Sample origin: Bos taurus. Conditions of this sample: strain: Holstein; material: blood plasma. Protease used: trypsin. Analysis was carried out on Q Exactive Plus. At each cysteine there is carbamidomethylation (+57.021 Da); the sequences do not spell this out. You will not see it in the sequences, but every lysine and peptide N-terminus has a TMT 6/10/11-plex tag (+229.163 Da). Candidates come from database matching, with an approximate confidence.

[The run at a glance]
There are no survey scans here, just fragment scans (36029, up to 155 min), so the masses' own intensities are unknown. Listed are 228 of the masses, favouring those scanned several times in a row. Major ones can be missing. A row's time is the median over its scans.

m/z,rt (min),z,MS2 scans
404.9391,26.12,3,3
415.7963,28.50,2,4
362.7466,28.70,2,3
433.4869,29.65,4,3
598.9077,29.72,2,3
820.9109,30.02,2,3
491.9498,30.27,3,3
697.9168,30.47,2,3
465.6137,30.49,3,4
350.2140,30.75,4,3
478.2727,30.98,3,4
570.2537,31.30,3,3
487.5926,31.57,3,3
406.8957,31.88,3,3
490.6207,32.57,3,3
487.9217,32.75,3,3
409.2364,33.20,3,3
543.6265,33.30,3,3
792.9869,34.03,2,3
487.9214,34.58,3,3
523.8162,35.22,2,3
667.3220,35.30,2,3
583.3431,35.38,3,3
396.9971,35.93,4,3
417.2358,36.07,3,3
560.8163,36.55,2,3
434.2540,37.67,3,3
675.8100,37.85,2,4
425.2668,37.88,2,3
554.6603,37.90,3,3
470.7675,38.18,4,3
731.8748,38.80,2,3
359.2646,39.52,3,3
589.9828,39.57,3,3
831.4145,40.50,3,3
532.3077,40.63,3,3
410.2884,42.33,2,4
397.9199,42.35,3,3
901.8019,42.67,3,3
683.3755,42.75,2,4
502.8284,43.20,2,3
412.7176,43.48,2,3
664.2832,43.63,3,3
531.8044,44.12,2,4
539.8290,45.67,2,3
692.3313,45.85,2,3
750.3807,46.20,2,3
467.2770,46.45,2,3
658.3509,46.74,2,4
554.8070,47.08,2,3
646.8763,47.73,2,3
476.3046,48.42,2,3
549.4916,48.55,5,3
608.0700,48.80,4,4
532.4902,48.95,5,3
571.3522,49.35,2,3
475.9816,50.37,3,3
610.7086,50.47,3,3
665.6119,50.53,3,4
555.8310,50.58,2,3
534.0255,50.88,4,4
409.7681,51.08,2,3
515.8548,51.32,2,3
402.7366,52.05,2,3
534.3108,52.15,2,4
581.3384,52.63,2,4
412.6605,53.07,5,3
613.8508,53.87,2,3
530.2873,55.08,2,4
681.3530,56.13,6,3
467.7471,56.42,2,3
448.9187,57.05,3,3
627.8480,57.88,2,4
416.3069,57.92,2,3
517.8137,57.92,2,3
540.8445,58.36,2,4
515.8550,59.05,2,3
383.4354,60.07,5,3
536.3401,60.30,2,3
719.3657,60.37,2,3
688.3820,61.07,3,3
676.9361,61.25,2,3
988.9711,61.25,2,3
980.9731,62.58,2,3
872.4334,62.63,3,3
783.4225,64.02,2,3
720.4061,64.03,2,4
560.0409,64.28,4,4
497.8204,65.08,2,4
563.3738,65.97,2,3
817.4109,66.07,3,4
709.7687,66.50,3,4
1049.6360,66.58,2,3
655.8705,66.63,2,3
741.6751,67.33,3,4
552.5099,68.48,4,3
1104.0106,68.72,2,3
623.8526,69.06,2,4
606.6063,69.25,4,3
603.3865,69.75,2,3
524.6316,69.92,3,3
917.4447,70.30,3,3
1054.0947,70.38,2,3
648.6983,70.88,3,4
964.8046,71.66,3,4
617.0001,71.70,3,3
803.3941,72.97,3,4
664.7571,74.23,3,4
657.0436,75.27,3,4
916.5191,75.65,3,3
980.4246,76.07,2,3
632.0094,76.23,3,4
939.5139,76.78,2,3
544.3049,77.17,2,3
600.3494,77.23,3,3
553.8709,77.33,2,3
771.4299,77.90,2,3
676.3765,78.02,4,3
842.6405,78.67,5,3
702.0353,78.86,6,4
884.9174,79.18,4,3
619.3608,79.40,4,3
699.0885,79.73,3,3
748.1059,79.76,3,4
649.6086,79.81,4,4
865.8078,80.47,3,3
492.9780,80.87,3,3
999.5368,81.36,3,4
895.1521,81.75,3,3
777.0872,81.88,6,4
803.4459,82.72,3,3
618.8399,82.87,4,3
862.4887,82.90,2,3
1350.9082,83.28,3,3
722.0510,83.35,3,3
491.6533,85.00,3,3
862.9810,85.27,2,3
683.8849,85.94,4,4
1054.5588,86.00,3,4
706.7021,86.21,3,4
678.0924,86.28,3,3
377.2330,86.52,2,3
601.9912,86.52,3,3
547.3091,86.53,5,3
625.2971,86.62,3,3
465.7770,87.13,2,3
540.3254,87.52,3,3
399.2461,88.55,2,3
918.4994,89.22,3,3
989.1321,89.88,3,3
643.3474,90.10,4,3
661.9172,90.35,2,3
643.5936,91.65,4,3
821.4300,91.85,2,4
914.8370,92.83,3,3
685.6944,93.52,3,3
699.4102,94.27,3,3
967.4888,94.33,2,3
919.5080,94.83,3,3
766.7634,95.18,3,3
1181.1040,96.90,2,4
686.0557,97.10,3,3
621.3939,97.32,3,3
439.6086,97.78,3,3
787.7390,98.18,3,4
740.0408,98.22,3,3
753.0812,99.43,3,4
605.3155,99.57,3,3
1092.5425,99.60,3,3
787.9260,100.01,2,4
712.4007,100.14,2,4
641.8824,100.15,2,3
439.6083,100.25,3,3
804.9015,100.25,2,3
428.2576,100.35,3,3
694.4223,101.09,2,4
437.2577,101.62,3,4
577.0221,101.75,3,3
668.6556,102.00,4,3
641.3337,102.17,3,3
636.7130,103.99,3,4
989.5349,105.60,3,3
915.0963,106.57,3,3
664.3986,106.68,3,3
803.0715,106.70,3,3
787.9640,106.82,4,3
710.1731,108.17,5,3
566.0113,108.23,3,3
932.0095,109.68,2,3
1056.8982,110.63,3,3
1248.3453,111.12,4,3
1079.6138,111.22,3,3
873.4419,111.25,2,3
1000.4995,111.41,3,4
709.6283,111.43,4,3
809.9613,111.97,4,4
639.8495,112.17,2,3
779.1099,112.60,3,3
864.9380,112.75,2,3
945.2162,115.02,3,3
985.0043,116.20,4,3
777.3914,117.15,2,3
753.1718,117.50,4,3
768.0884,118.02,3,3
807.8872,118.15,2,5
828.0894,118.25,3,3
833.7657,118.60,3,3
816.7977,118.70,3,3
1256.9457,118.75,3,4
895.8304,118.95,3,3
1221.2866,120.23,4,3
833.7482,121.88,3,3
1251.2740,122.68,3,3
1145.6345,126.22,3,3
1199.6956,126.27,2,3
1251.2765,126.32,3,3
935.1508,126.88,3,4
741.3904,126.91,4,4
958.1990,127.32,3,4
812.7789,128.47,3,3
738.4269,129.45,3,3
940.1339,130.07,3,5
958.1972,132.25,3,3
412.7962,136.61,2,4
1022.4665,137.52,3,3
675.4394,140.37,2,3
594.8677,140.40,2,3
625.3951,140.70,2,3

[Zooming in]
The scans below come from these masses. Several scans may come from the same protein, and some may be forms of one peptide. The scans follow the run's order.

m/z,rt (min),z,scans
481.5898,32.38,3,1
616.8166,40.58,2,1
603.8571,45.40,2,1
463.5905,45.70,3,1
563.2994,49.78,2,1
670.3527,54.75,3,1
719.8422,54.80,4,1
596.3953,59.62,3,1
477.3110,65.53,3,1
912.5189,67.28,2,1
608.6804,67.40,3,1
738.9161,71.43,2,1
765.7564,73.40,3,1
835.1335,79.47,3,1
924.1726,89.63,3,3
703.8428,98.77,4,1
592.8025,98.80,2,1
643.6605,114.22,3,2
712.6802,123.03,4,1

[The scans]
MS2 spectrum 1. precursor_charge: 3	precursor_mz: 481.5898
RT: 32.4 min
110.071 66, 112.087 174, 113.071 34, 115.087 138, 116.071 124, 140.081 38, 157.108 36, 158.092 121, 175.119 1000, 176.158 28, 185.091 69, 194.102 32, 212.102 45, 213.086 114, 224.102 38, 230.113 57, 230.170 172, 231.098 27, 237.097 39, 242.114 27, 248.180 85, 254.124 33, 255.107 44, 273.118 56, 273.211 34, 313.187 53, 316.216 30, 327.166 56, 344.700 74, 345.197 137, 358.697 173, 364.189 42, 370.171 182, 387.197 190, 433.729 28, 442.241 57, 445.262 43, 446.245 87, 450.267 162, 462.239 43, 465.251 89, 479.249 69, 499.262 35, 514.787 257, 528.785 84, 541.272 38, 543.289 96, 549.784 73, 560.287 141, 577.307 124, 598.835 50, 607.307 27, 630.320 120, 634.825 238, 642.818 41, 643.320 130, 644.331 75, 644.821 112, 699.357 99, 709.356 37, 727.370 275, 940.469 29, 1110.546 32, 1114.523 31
Assigned peaks:
175.119 y1
112.087 imm. R-17
230.170 cleaved tag
560.287 y5
345.197 b1
158.092 y1-17
445.262 y4
157.108 y1-18
Top candidate: DGEPVPGDRGGR picked at isotope +2
Estimated probability: 0.35
Protein: Vitamin K-dependent protein Z (PROZ, P00744), if the peptide is right

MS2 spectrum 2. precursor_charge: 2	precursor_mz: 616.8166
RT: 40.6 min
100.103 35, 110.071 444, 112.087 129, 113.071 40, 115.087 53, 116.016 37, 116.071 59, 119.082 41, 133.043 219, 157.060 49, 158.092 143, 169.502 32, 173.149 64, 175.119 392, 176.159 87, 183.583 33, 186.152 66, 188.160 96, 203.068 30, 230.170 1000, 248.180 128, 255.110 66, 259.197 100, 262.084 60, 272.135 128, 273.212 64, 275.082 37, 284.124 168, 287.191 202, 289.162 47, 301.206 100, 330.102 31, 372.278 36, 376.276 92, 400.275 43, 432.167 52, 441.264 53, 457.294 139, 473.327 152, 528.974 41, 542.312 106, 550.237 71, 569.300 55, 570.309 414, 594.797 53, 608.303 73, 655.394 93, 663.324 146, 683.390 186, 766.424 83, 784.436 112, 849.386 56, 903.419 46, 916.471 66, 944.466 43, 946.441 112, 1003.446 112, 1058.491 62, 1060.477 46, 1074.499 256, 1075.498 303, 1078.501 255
Assigned peaks:
230.170 cleaved tag
570.309 b4
175.119 y1
133.043 imm. C(cam)
287.191 b1
683.390 b5
284.124 int. PGE
663.324 y5
158.092 y1-17
112.087 imm. R-17
272.135 y2-17
784.436 b6
946.441 y8
542.312 a4
259.197 a1
655.394 a5
766.424 b6-18
608.303 parent-17^2
550.237 y4
916.471 a7
849.386 y7
441.264 b3
432.167 y3-17
289.162 y2
944.466 b7
Top candidate: GPGEITCNR
Estimated probability: 0.99
Protein: Coagulation factor XIII B chain (F13B, Q2TBQ1)

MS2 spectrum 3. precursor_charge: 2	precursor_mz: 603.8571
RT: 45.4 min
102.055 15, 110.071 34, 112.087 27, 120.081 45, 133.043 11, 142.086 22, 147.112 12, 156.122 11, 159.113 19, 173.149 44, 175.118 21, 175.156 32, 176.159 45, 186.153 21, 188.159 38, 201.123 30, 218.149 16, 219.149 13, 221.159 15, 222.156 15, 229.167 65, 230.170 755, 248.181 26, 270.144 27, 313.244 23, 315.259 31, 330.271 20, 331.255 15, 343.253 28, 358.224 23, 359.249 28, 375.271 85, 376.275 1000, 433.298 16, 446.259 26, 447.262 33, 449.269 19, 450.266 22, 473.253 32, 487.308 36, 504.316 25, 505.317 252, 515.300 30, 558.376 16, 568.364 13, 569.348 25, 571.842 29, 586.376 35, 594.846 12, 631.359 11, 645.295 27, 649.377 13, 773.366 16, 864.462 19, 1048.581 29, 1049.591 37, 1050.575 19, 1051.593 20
Assigned peaks:
376.275 y1
230.170 cleaved tag
315.259 a1
359.249 y1-17
343.253 b1
864.462 y6
433.298 y2
102.055 imm. E
649.377 y4
594.846 parent-18^2
631.359 y4-18
Top candidate: LTNSEGK
Estimated probability: 0.40
Protein: Vitamin K-dependent protein Z (PROZ, P00744), if the peptide is right

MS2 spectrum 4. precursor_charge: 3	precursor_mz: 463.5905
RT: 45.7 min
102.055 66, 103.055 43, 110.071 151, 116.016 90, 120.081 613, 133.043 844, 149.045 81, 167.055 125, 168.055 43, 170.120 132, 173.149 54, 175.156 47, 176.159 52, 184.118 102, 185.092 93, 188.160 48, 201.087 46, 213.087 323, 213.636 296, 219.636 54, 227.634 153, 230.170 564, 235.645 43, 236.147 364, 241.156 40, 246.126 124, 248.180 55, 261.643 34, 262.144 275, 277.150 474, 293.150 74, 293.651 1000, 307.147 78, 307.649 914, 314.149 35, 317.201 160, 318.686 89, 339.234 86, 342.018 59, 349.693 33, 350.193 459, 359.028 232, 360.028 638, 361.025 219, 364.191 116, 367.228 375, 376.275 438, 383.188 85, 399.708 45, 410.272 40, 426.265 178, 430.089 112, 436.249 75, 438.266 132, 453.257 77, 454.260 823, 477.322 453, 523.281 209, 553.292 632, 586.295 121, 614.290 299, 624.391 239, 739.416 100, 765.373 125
Assigned peaks:
553.292 b3
120.081 imm. F
230.170 cleaved tag
277.150 b3^2
477.322 y2
376.275 y1
367.228 b1
624.391 y3
110.071 imm. H
438.266 b2
765.373 b5
184.118 b1^2
739.416 y4
339.234 a1
383.188 b5^2
219.636 b2^2
410.272 a2
Top candidate: HADPDFTK
Estimated probability: 0.99
Protein: Inter-alpha-trypsin inhibitor heavy chain 2 (ITIH2, A0AAA9RW75)

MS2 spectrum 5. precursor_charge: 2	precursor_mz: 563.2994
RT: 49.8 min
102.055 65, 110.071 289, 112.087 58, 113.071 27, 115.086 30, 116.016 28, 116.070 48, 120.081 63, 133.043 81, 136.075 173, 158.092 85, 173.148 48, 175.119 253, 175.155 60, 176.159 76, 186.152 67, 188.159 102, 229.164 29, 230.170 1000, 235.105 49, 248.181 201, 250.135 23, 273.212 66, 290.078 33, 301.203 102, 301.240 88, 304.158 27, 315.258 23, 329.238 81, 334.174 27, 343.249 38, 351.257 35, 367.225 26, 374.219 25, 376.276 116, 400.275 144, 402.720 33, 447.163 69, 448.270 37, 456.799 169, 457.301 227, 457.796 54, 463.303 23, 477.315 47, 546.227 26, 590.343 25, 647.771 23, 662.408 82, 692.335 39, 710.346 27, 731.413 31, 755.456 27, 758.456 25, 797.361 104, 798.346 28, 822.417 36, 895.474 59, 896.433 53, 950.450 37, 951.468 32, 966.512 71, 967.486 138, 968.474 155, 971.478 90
Assigned peaks:
230.170 cleaved tag
175.119 y1
136.075 imm. Y
400.275 b2
797.361 y6
301.240 a1
158.092 y1-17
662.408 b4
329.238 b1
133.043 imm. C(cam)
447.163 y3-17
102.055 imm. E
112.087 imm. R-17
334.174 int. AYV
304.158 y2
546.227 y4-17
Top candidate: VAYVCER
Estimated probability: 0.95
Protein: Coagulation factor XIII B chain (F13B, Q2TBQ1)

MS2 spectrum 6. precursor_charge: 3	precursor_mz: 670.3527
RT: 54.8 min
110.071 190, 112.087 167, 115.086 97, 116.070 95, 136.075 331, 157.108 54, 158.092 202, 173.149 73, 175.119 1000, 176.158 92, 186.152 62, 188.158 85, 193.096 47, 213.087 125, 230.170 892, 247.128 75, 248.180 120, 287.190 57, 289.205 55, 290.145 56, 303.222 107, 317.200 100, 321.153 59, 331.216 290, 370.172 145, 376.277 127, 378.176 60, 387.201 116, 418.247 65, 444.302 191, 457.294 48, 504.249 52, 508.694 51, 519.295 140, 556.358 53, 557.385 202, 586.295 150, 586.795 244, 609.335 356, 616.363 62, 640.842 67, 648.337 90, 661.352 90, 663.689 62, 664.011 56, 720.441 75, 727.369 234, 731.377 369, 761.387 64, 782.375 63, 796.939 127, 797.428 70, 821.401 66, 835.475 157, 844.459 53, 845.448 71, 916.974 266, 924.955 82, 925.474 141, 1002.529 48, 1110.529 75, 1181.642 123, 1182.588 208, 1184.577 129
Assigned peaks: no ion series assigned
Top candidate: unknown
A peptide near this m/z would explain some peaks: STTPDITGYR, charge 2, m/z 670.36; its peaks: y1 175.119, b2 418.247, b3 519.295, y5 609.335, b5 731.377, b6 844.459, b8 1002.529

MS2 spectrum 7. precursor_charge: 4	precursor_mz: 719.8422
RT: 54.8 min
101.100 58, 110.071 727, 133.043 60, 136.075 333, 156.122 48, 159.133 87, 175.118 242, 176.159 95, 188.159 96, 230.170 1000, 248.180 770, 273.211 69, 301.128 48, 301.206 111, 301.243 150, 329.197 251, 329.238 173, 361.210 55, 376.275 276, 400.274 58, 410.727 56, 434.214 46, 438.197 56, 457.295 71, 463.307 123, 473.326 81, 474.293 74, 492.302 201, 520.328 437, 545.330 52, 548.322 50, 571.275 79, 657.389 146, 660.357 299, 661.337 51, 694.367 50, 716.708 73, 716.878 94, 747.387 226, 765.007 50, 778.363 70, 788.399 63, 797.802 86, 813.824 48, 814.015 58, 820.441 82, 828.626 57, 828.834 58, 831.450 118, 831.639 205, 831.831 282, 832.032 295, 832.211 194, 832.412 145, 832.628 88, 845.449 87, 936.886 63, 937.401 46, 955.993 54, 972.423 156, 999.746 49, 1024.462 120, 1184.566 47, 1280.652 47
Assigned peaks:
230.170 cleaved tag
110.071 imm. H
520.328 y3
136.075 imm. Y
660.357 b4
376.275 y1
329.197 y4^2
747.387 b5
972.423 b16^2
657.389 y4
463.307 y2
820.441 y5
474.293 b2
778.363 y12^2
936.886 b15^2
133.043 imm. C(cam)
438.197 int. PPQD
410.727 y5^2
361.210 b1
545.330 b3
1184.566 b9
Top candidate: MLADSPPQDHSCCSGALYHGSK
Estimated probability: 0.99
Protein: Inter-alpha-trypsin inhibitor heavy chain 2 (ITIH2, A0AAA9RW75)

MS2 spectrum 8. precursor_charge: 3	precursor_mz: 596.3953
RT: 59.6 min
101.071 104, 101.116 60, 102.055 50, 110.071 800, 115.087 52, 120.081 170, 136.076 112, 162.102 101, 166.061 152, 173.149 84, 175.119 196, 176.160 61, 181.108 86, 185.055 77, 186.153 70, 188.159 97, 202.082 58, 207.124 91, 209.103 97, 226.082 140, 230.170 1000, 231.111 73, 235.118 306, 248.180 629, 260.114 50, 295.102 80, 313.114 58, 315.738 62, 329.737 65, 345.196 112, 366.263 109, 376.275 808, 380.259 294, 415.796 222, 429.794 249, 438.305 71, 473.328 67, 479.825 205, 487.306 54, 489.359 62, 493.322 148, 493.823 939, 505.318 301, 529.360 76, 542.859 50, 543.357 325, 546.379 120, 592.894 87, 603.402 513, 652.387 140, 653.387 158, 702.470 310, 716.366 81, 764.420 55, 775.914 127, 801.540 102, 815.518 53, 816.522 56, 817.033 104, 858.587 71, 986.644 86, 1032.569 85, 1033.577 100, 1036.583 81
Assigned peaks:
230.170 cleaved tag
493.823 b5^2
376.275 y1
603.402 y4
543.357 b6^2
702.470 y5
380.259 b3^2
429.794 b4^2
546.379 y3
101.071 imm. Q
801.540 y6
592.894 b7^2
986.644 b5
529.360 y3-17
858.587 b4
329.737 b2^2
489.359 y2
Top candidate: KATVQVVGGLK
Estimated probability: 0.99
Protein: Kininogen-2 (KNG2, P01045)

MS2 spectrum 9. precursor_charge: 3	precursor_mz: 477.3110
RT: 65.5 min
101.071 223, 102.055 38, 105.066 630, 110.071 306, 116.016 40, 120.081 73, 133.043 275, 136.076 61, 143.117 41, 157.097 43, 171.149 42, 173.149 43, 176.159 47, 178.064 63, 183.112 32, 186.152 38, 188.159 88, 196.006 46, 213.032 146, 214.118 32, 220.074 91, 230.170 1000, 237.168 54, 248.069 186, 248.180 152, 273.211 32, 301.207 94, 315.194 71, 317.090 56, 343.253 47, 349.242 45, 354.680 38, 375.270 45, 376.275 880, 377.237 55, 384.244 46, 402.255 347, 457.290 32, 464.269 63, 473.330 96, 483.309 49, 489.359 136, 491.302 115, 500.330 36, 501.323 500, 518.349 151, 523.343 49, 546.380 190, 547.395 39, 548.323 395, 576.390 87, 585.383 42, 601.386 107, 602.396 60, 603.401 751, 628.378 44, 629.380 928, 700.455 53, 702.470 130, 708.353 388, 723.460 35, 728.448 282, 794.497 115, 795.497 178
Against scan 8, this peptide measures about 357.25 Da lighter. Recurring here: that scan's y1, y2, y3, y4 and y5. Moved by the same mass: scan 8's b4 to 501.323 (b3 here), b5 to 629.380 (b4 here).
Assigned peaks:
230.170 cleaved tag
629.380 b4
376.275 y1
603.401 y4
501.323 b3
402.255 b2
728.448 b5
101.071 imm. Q
546.380 y3
489.359 y2
702.470 y5
601.386 a4
473.330 a3
301.207 b1
700.455 a5
483.309 b3-18
384.244 b2-18
157.097 int. VG
214.118 int. VGG
273.211 a1
Top candidate: ATVQVVGGLK
Estimated probability: 0.99
Protein: Kininogen-2 (KNG2, P01045)

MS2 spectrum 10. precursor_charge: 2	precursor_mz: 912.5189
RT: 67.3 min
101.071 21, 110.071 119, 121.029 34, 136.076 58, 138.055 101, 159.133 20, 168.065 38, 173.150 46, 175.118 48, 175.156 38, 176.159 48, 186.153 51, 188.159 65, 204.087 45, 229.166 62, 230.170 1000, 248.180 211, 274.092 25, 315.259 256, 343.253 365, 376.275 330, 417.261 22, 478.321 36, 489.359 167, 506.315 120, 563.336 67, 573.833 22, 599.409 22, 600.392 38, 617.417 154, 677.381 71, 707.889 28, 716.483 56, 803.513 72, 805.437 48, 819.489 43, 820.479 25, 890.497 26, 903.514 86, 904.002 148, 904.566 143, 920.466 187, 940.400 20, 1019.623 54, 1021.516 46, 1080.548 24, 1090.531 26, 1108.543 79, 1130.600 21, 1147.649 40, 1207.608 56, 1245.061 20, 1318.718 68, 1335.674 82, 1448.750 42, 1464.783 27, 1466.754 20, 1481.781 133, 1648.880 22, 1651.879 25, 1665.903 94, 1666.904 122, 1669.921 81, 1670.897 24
Assigned peaks:
230.170 cleaved tag
343.253 b1
376.275 y1
315.259 a1
920.466 b6
489.359 y2
617.417 y3
904.002 parent-17^2
904.566 y6
1481.781 y11
506.315 b2
903.514 parent-18^2
1335.674 b10
1108.543 b8
803.513 y5
677.381 b4
1318.718 y10
563.336 b3
136.076 imm. Y
1207.608 b9
716.483 y4
805.437 b5
1021.516 b7
1448.750 b11
1147.649 y8
600.392 y3-17
478.321 a2
1090.531 b8-18
1080.548 a8
599.409 y3-18
101.071 imm. Q
Top candidate: IYGNQDTSVQLK
Estimated probability: 0.99
Protein: Inter-alpha-trypsin inhibitor heavy chain 2 (ITIH2, A0AAA9RW75)

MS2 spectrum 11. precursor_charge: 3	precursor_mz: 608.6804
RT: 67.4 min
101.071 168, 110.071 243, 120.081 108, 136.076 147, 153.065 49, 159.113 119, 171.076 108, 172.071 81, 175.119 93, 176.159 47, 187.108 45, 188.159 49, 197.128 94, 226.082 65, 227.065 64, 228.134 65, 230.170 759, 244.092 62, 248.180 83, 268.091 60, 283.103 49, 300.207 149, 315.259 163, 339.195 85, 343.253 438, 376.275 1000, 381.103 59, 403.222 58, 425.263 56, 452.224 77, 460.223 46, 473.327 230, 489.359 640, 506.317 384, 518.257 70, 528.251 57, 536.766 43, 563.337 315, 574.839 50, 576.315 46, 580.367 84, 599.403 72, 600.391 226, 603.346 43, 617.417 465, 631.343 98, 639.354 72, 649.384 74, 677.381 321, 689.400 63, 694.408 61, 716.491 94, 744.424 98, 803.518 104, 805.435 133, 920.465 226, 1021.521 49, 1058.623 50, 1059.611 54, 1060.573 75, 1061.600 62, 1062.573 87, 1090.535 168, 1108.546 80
The same neutral mass as scan 10, in a different charge state and at about the same time. Recurring here: that scan's b6, b7, b8, y1, y2, y3, y4 and y5.
Assigned peaks:
376.275 y1
230.170 cleaved tag
489.359 y2
617.417 y3
343.253 b1
506.317 b2
677.381 b4
563.337 b3
600.391 y3-17
920.465 b6
1090.535 b8-18
101.071 imm. Q
315.259 a1
136.076 imm. Y
805.435 b5
159.113 int. SV-28
803.518 y5
631.343 y9^2
716.491 y4
172.071 int. GN
1108.546 b8
649.384 a4
599.403 y3-18
228.134 int. VQ
244.092 int. QD
1021.521 b7
187.108 int. SV
Top candidate: IYGNQDTSVQLK
Estimated probability: 0.99
Protein: Inter-alpha-trypsin inhibitor heavy chain 2 (ITIH2, A0AAA9RW75)

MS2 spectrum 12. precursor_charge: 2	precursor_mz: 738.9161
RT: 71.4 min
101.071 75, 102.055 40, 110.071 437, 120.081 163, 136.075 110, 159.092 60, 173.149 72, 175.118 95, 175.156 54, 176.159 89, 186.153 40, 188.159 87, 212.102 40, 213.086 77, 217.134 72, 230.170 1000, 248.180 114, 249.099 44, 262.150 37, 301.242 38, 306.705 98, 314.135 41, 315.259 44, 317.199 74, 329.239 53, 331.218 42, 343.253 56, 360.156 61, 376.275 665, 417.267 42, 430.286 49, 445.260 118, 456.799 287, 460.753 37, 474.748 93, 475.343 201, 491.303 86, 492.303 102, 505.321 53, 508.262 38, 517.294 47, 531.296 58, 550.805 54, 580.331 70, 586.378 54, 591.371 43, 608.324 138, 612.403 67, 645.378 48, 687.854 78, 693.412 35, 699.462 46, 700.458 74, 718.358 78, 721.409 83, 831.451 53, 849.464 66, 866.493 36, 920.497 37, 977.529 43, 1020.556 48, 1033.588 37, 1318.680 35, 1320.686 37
Assigned peaks:
230.170 cleaved tag
376.275 y1
491.303 y2
718.358 b4
531.296 y3-17
329.239 b1
831.451 b5
430.286 a2
645.378 y4
102.055 imm. E
301.242 a1
Top candidate: VEMELPGDK picked at isotope +1
Estimated probability: 0.98
Protein: Maltase-glucoamylase (MGAM, A0ABI0NWJ5)

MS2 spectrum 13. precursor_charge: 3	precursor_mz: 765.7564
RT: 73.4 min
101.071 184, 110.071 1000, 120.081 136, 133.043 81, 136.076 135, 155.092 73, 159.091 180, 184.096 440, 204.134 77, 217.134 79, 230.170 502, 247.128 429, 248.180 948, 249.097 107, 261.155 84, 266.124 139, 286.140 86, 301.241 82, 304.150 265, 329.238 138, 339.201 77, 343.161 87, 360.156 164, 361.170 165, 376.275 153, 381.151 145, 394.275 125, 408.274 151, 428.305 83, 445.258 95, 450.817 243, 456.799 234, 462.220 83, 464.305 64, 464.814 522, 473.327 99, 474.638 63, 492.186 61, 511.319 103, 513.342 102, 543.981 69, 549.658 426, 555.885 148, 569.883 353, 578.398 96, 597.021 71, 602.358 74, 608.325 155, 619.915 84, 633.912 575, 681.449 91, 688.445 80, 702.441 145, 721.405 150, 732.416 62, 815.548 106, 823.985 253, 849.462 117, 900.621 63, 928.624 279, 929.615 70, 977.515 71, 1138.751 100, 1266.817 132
Assigned peaks:
110.071 imm. H
230.170 cleaved tag
608.325 b4
376.275 y1
721.405 b5
120.081 imm. F
136.076 imm. Y
445.258 b3
Top candidate: AGSYLLEELFEGHLEK picked at isotope +2
Estimated probability: 0.25
Protein: Vitamin K-dependent protein Z (PROZ, P00744), if the peptide is right

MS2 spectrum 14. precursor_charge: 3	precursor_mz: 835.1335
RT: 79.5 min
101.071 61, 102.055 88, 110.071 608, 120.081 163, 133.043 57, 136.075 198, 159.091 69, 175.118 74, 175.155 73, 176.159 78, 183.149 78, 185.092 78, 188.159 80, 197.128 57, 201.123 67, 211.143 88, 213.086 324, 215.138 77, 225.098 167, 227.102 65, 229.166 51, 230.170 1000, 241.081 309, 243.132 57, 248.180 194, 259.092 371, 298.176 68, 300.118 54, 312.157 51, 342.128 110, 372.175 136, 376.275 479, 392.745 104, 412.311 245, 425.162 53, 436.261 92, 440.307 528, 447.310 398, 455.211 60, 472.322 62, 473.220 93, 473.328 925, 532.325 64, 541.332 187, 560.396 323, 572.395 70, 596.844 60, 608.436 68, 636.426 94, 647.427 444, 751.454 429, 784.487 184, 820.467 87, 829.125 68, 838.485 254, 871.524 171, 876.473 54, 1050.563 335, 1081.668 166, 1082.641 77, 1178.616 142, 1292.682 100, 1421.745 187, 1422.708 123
Assigned peaks:
230.170 cleaved tag
110.071 imm. H
440.307 b2
376.275 y1
647.427 y4
751.454 b5
447.310 y2
259.092 int. EE
1050.563 b8
213.086 int. PD
560.396 y3
241.081 int. EE-18
838.485 b6
412.311 a2
541.332 y8^2
1421.745 b11
784.487 y5
871.524 y6
225.098 int. SH
1081.668 y8
372.175 int. LEE
392.745 y5^2
1292.682 b10
636.426 b4
436.261 y6^2
211.143 int. IP
102.055 imm. E
820.467 b6-18
185.092 int. SP
183.149 int. IP-28
215.138 int. LE-28
829.125 parent-17^3
298.176 int. PLS
608.436 a4
201.123 int. LS
227.102 int. EP
532.325 y8-18^2
596.844 y9-18^2
455.211 int. PDLE
243.132 int. LE
197.128 int. PV
876.473 y14^2
300.118 int. DSP
312.157 int. PVD
Top candidate: PIPVDSPDLEEPLSHSIAK picked at isotope +1
Estimated probability: 0.90
Protein: Kininogen-1 (KNG1, P01044)

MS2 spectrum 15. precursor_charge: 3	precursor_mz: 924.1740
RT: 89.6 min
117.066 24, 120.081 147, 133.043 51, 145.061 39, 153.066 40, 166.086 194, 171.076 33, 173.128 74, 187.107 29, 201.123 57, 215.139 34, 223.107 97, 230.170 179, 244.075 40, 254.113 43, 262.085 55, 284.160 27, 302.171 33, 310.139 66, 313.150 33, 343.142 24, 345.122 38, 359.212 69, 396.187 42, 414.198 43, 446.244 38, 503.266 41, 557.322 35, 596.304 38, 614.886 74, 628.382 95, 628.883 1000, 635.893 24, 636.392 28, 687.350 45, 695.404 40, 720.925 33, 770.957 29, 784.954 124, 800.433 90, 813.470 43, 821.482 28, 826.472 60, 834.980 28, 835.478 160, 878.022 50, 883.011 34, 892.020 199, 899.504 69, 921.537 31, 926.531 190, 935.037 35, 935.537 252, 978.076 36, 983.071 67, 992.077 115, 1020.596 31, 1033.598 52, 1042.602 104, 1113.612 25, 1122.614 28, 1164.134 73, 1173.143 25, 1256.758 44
Assigned peaks:
230.170 cleaved tag
800.433 y15^2
133.043 imm. C(cam)
687.350 y13^2
Top candidate: MAPAGLSLGAAILCLLAWAGLAAGDR picked at isotope +2
Estimated probability: 0.60
Protein: Angiotensinogen (AGT, P01017), if the peptide is right

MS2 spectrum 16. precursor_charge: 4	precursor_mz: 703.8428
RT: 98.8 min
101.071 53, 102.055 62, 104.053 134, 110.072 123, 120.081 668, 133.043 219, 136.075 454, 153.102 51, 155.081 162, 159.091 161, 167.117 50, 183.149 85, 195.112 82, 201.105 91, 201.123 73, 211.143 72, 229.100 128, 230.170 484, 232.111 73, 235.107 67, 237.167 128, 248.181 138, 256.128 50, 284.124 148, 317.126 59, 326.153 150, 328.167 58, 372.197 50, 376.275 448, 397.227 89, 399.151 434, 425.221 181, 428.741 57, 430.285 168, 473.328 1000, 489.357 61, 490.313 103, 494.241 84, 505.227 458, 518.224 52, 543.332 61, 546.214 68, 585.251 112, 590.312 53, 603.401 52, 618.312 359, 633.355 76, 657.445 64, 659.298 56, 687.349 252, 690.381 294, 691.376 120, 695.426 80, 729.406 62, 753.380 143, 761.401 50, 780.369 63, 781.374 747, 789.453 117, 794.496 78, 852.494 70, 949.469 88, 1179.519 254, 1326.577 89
Assigned peaks:
473.328 y2
781.374 b4
120.081 imm. F
230.170 cleaved tag
505.227 b2
136.075 imm. Y
376.275 y1
399.151 int. PGED
618.312 b3
690.381 y4
1179.519 b8
687.349 y10^2
133.043 imm. C(cam)
425.221 int. PPMV
155.081 int. PG
326.153 int. PPM
284.124 int. PGE
753.380 a4
104.053 imm. M
237.167 y2^2
229.100 int. PM
789.453 y5
585.251 int. PPMVC
201.105 int. PM-28
1326.577 b9
949.469 y6
183.149 int. LP-28
195.112 int. PP
633.355 y3
211.143 int. LP
102.055 imm. E
317.126 int. CVG
328.167 int. PMV
659.298 int. PGEDFL
590.312 a3
167.117 int. PP-28
Top candidate: CDLYPGEDFLPPMVCVGCPK
Estimated probability: 0.99
Protein: Kininogen-2 (KNG2, P01045)

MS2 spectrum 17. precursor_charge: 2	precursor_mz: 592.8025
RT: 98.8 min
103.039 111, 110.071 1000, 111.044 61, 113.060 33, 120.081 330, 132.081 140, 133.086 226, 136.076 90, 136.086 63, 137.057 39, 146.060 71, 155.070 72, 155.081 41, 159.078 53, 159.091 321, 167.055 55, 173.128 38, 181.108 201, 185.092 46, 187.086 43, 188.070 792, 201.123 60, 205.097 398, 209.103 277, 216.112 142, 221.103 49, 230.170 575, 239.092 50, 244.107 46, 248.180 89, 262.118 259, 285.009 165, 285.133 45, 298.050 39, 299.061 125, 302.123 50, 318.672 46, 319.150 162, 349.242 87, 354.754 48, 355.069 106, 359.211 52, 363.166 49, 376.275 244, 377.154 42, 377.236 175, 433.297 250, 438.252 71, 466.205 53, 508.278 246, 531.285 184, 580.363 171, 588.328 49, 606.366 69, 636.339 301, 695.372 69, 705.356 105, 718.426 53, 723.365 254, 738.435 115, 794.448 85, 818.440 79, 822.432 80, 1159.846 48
Assigned peaks:
230.170 cleaved tag
205.097 y1
120.081 imm. F
159.091 imm. W
636.339 b3
262.118 y2
723.365 b4
508.278 b2
377.236 b1
705.356 b4-18
349.242 a1
822.432 b5
695.372 a4
363.166 y3
244.107 y2-18
187.086 y1-18
Top candidate: FMQSVTGW
Estimated probability: 0.99
Protein: Angiotensinogen (AGT, P01017)

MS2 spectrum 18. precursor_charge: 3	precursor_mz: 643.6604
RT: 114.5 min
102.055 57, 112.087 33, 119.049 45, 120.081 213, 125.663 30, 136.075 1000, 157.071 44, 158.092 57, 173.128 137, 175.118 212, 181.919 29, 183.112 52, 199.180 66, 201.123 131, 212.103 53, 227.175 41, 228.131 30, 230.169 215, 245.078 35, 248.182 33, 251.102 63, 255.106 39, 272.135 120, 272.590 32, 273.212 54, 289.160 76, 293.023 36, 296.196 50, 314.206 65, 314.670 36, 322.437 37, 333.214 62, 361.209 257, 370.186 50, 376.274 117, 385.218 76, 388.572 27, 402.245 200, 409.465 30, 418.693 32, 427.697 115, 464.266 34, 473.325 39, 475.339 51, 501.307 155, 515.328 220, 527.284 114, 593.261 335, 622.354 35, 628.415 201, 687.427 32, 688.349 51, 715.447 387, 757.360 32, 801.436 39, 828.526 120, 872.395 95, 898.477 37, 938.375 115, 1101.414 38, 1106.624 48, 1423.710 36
Assigned peaks: no ion series assigned
Top candidate: unassigned

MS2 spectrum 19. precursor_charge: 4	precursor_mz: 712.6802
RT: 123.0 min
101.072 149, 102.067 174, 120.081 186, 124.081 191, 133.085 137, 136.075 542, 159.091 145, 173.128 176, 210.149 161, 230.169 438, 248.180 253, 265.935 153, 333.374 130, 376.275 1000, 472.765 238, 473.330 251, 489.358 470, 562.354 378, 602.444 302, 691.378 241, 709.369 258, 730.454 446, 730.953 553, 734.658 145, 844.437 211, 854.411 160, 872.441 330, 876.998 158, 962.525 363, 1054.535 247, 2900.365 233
Assigned peaks:
376.275 y1
730.953 y12^2 iso1
489.358 y2
730.454 y12^2
230.169 cleaved tag
962.525 b7
602.444 y3
691.378 b4
120.081 imm. F
159.091 imm. W
Top candidate: GAWFLTGLLGAAPPEGPGPLLLIK picked at isotope +1
Estimated probability: 0.90
Protein: Vitamin K-dependent protein Z (PROZ, P00744)

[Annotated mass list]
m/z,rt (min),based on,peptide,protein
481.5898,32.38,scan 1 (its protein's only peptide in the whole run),DGEPVPGDRGGR picked at isotope +2 (only a guess),"PROZ, if the peptide is right (rests on one peptide)"
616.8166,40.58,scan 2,GPGEITCNR,F13B
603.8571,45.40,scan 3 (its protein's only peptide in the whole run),LTNSEGK (only a guess),"PROZ, if the peptide is right (rests on one peptide)"
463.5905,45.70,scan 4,HADPDFTK,ITIH2
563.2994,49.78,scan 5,VAYVCER,F13B
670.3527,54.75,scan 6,unlabelled,-
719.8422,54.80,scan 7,MLADSPPQDHSCCSGALYHGSK,ITIH2
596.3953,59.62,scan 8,KATVQVVGGLK,KNG2
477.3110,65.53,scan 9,ATVQVVGGLK,KNG2
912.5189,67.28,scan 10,IYGNQDTSVQLK,ITIH2
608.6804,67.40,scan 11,IYGNQDTSVQLK,ITIH2
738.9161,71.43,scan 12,VEMELPGDK picked at isotope +1,MGAM
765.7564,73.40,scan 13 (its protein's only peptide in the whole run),AGSYLLEELFEGHLEK picked at isotope +2 (only a guess),"PROZ, if the peptide is right (rests on one peptide)"
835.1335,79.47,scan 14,PIPVDSPDLEEPLSHSIAK picked at isotope +1,KNG1
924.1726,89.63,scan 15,MAPAGLSLGAAILCLLAWAGLAAGDR picked at isotope +2 (uncertain),"AGT, if the peptide is right"
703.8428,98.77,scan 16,CDLYPGEDFLPPMVCVGCPK,KNG2
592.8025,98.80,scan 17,FMQSVTGW,AGT
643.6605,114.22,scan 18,unlabelled,-
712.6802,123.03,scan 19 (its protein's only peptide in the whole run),GAWFLTGLLGAAPPEGPGPLLLIK picked at isotope +1,PROZ (rests on one peptide)

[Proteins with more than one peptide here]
- Scans 2 and 5: 2 peptides of Coagulation factor XIII B chain (F13B, Q2TBQ1). These scans cover residues 360-366 and 372-380 of its 661 residues.
- Scans 4, 7, 10 and 11: 3 peptides of Inter-alpha-trypsin inhibitor heavy chain 2 (ITIH2, A0AAA9RW75). These scans cover residues 549-560, 647-654 and 712-733 of its 1019 residues.
- Scans 8, 9 and 16: 3 peptides of Kininogen-2 (KNG2, P01045). These scans cover residues 247-266 and 303-313 of its 619 residues.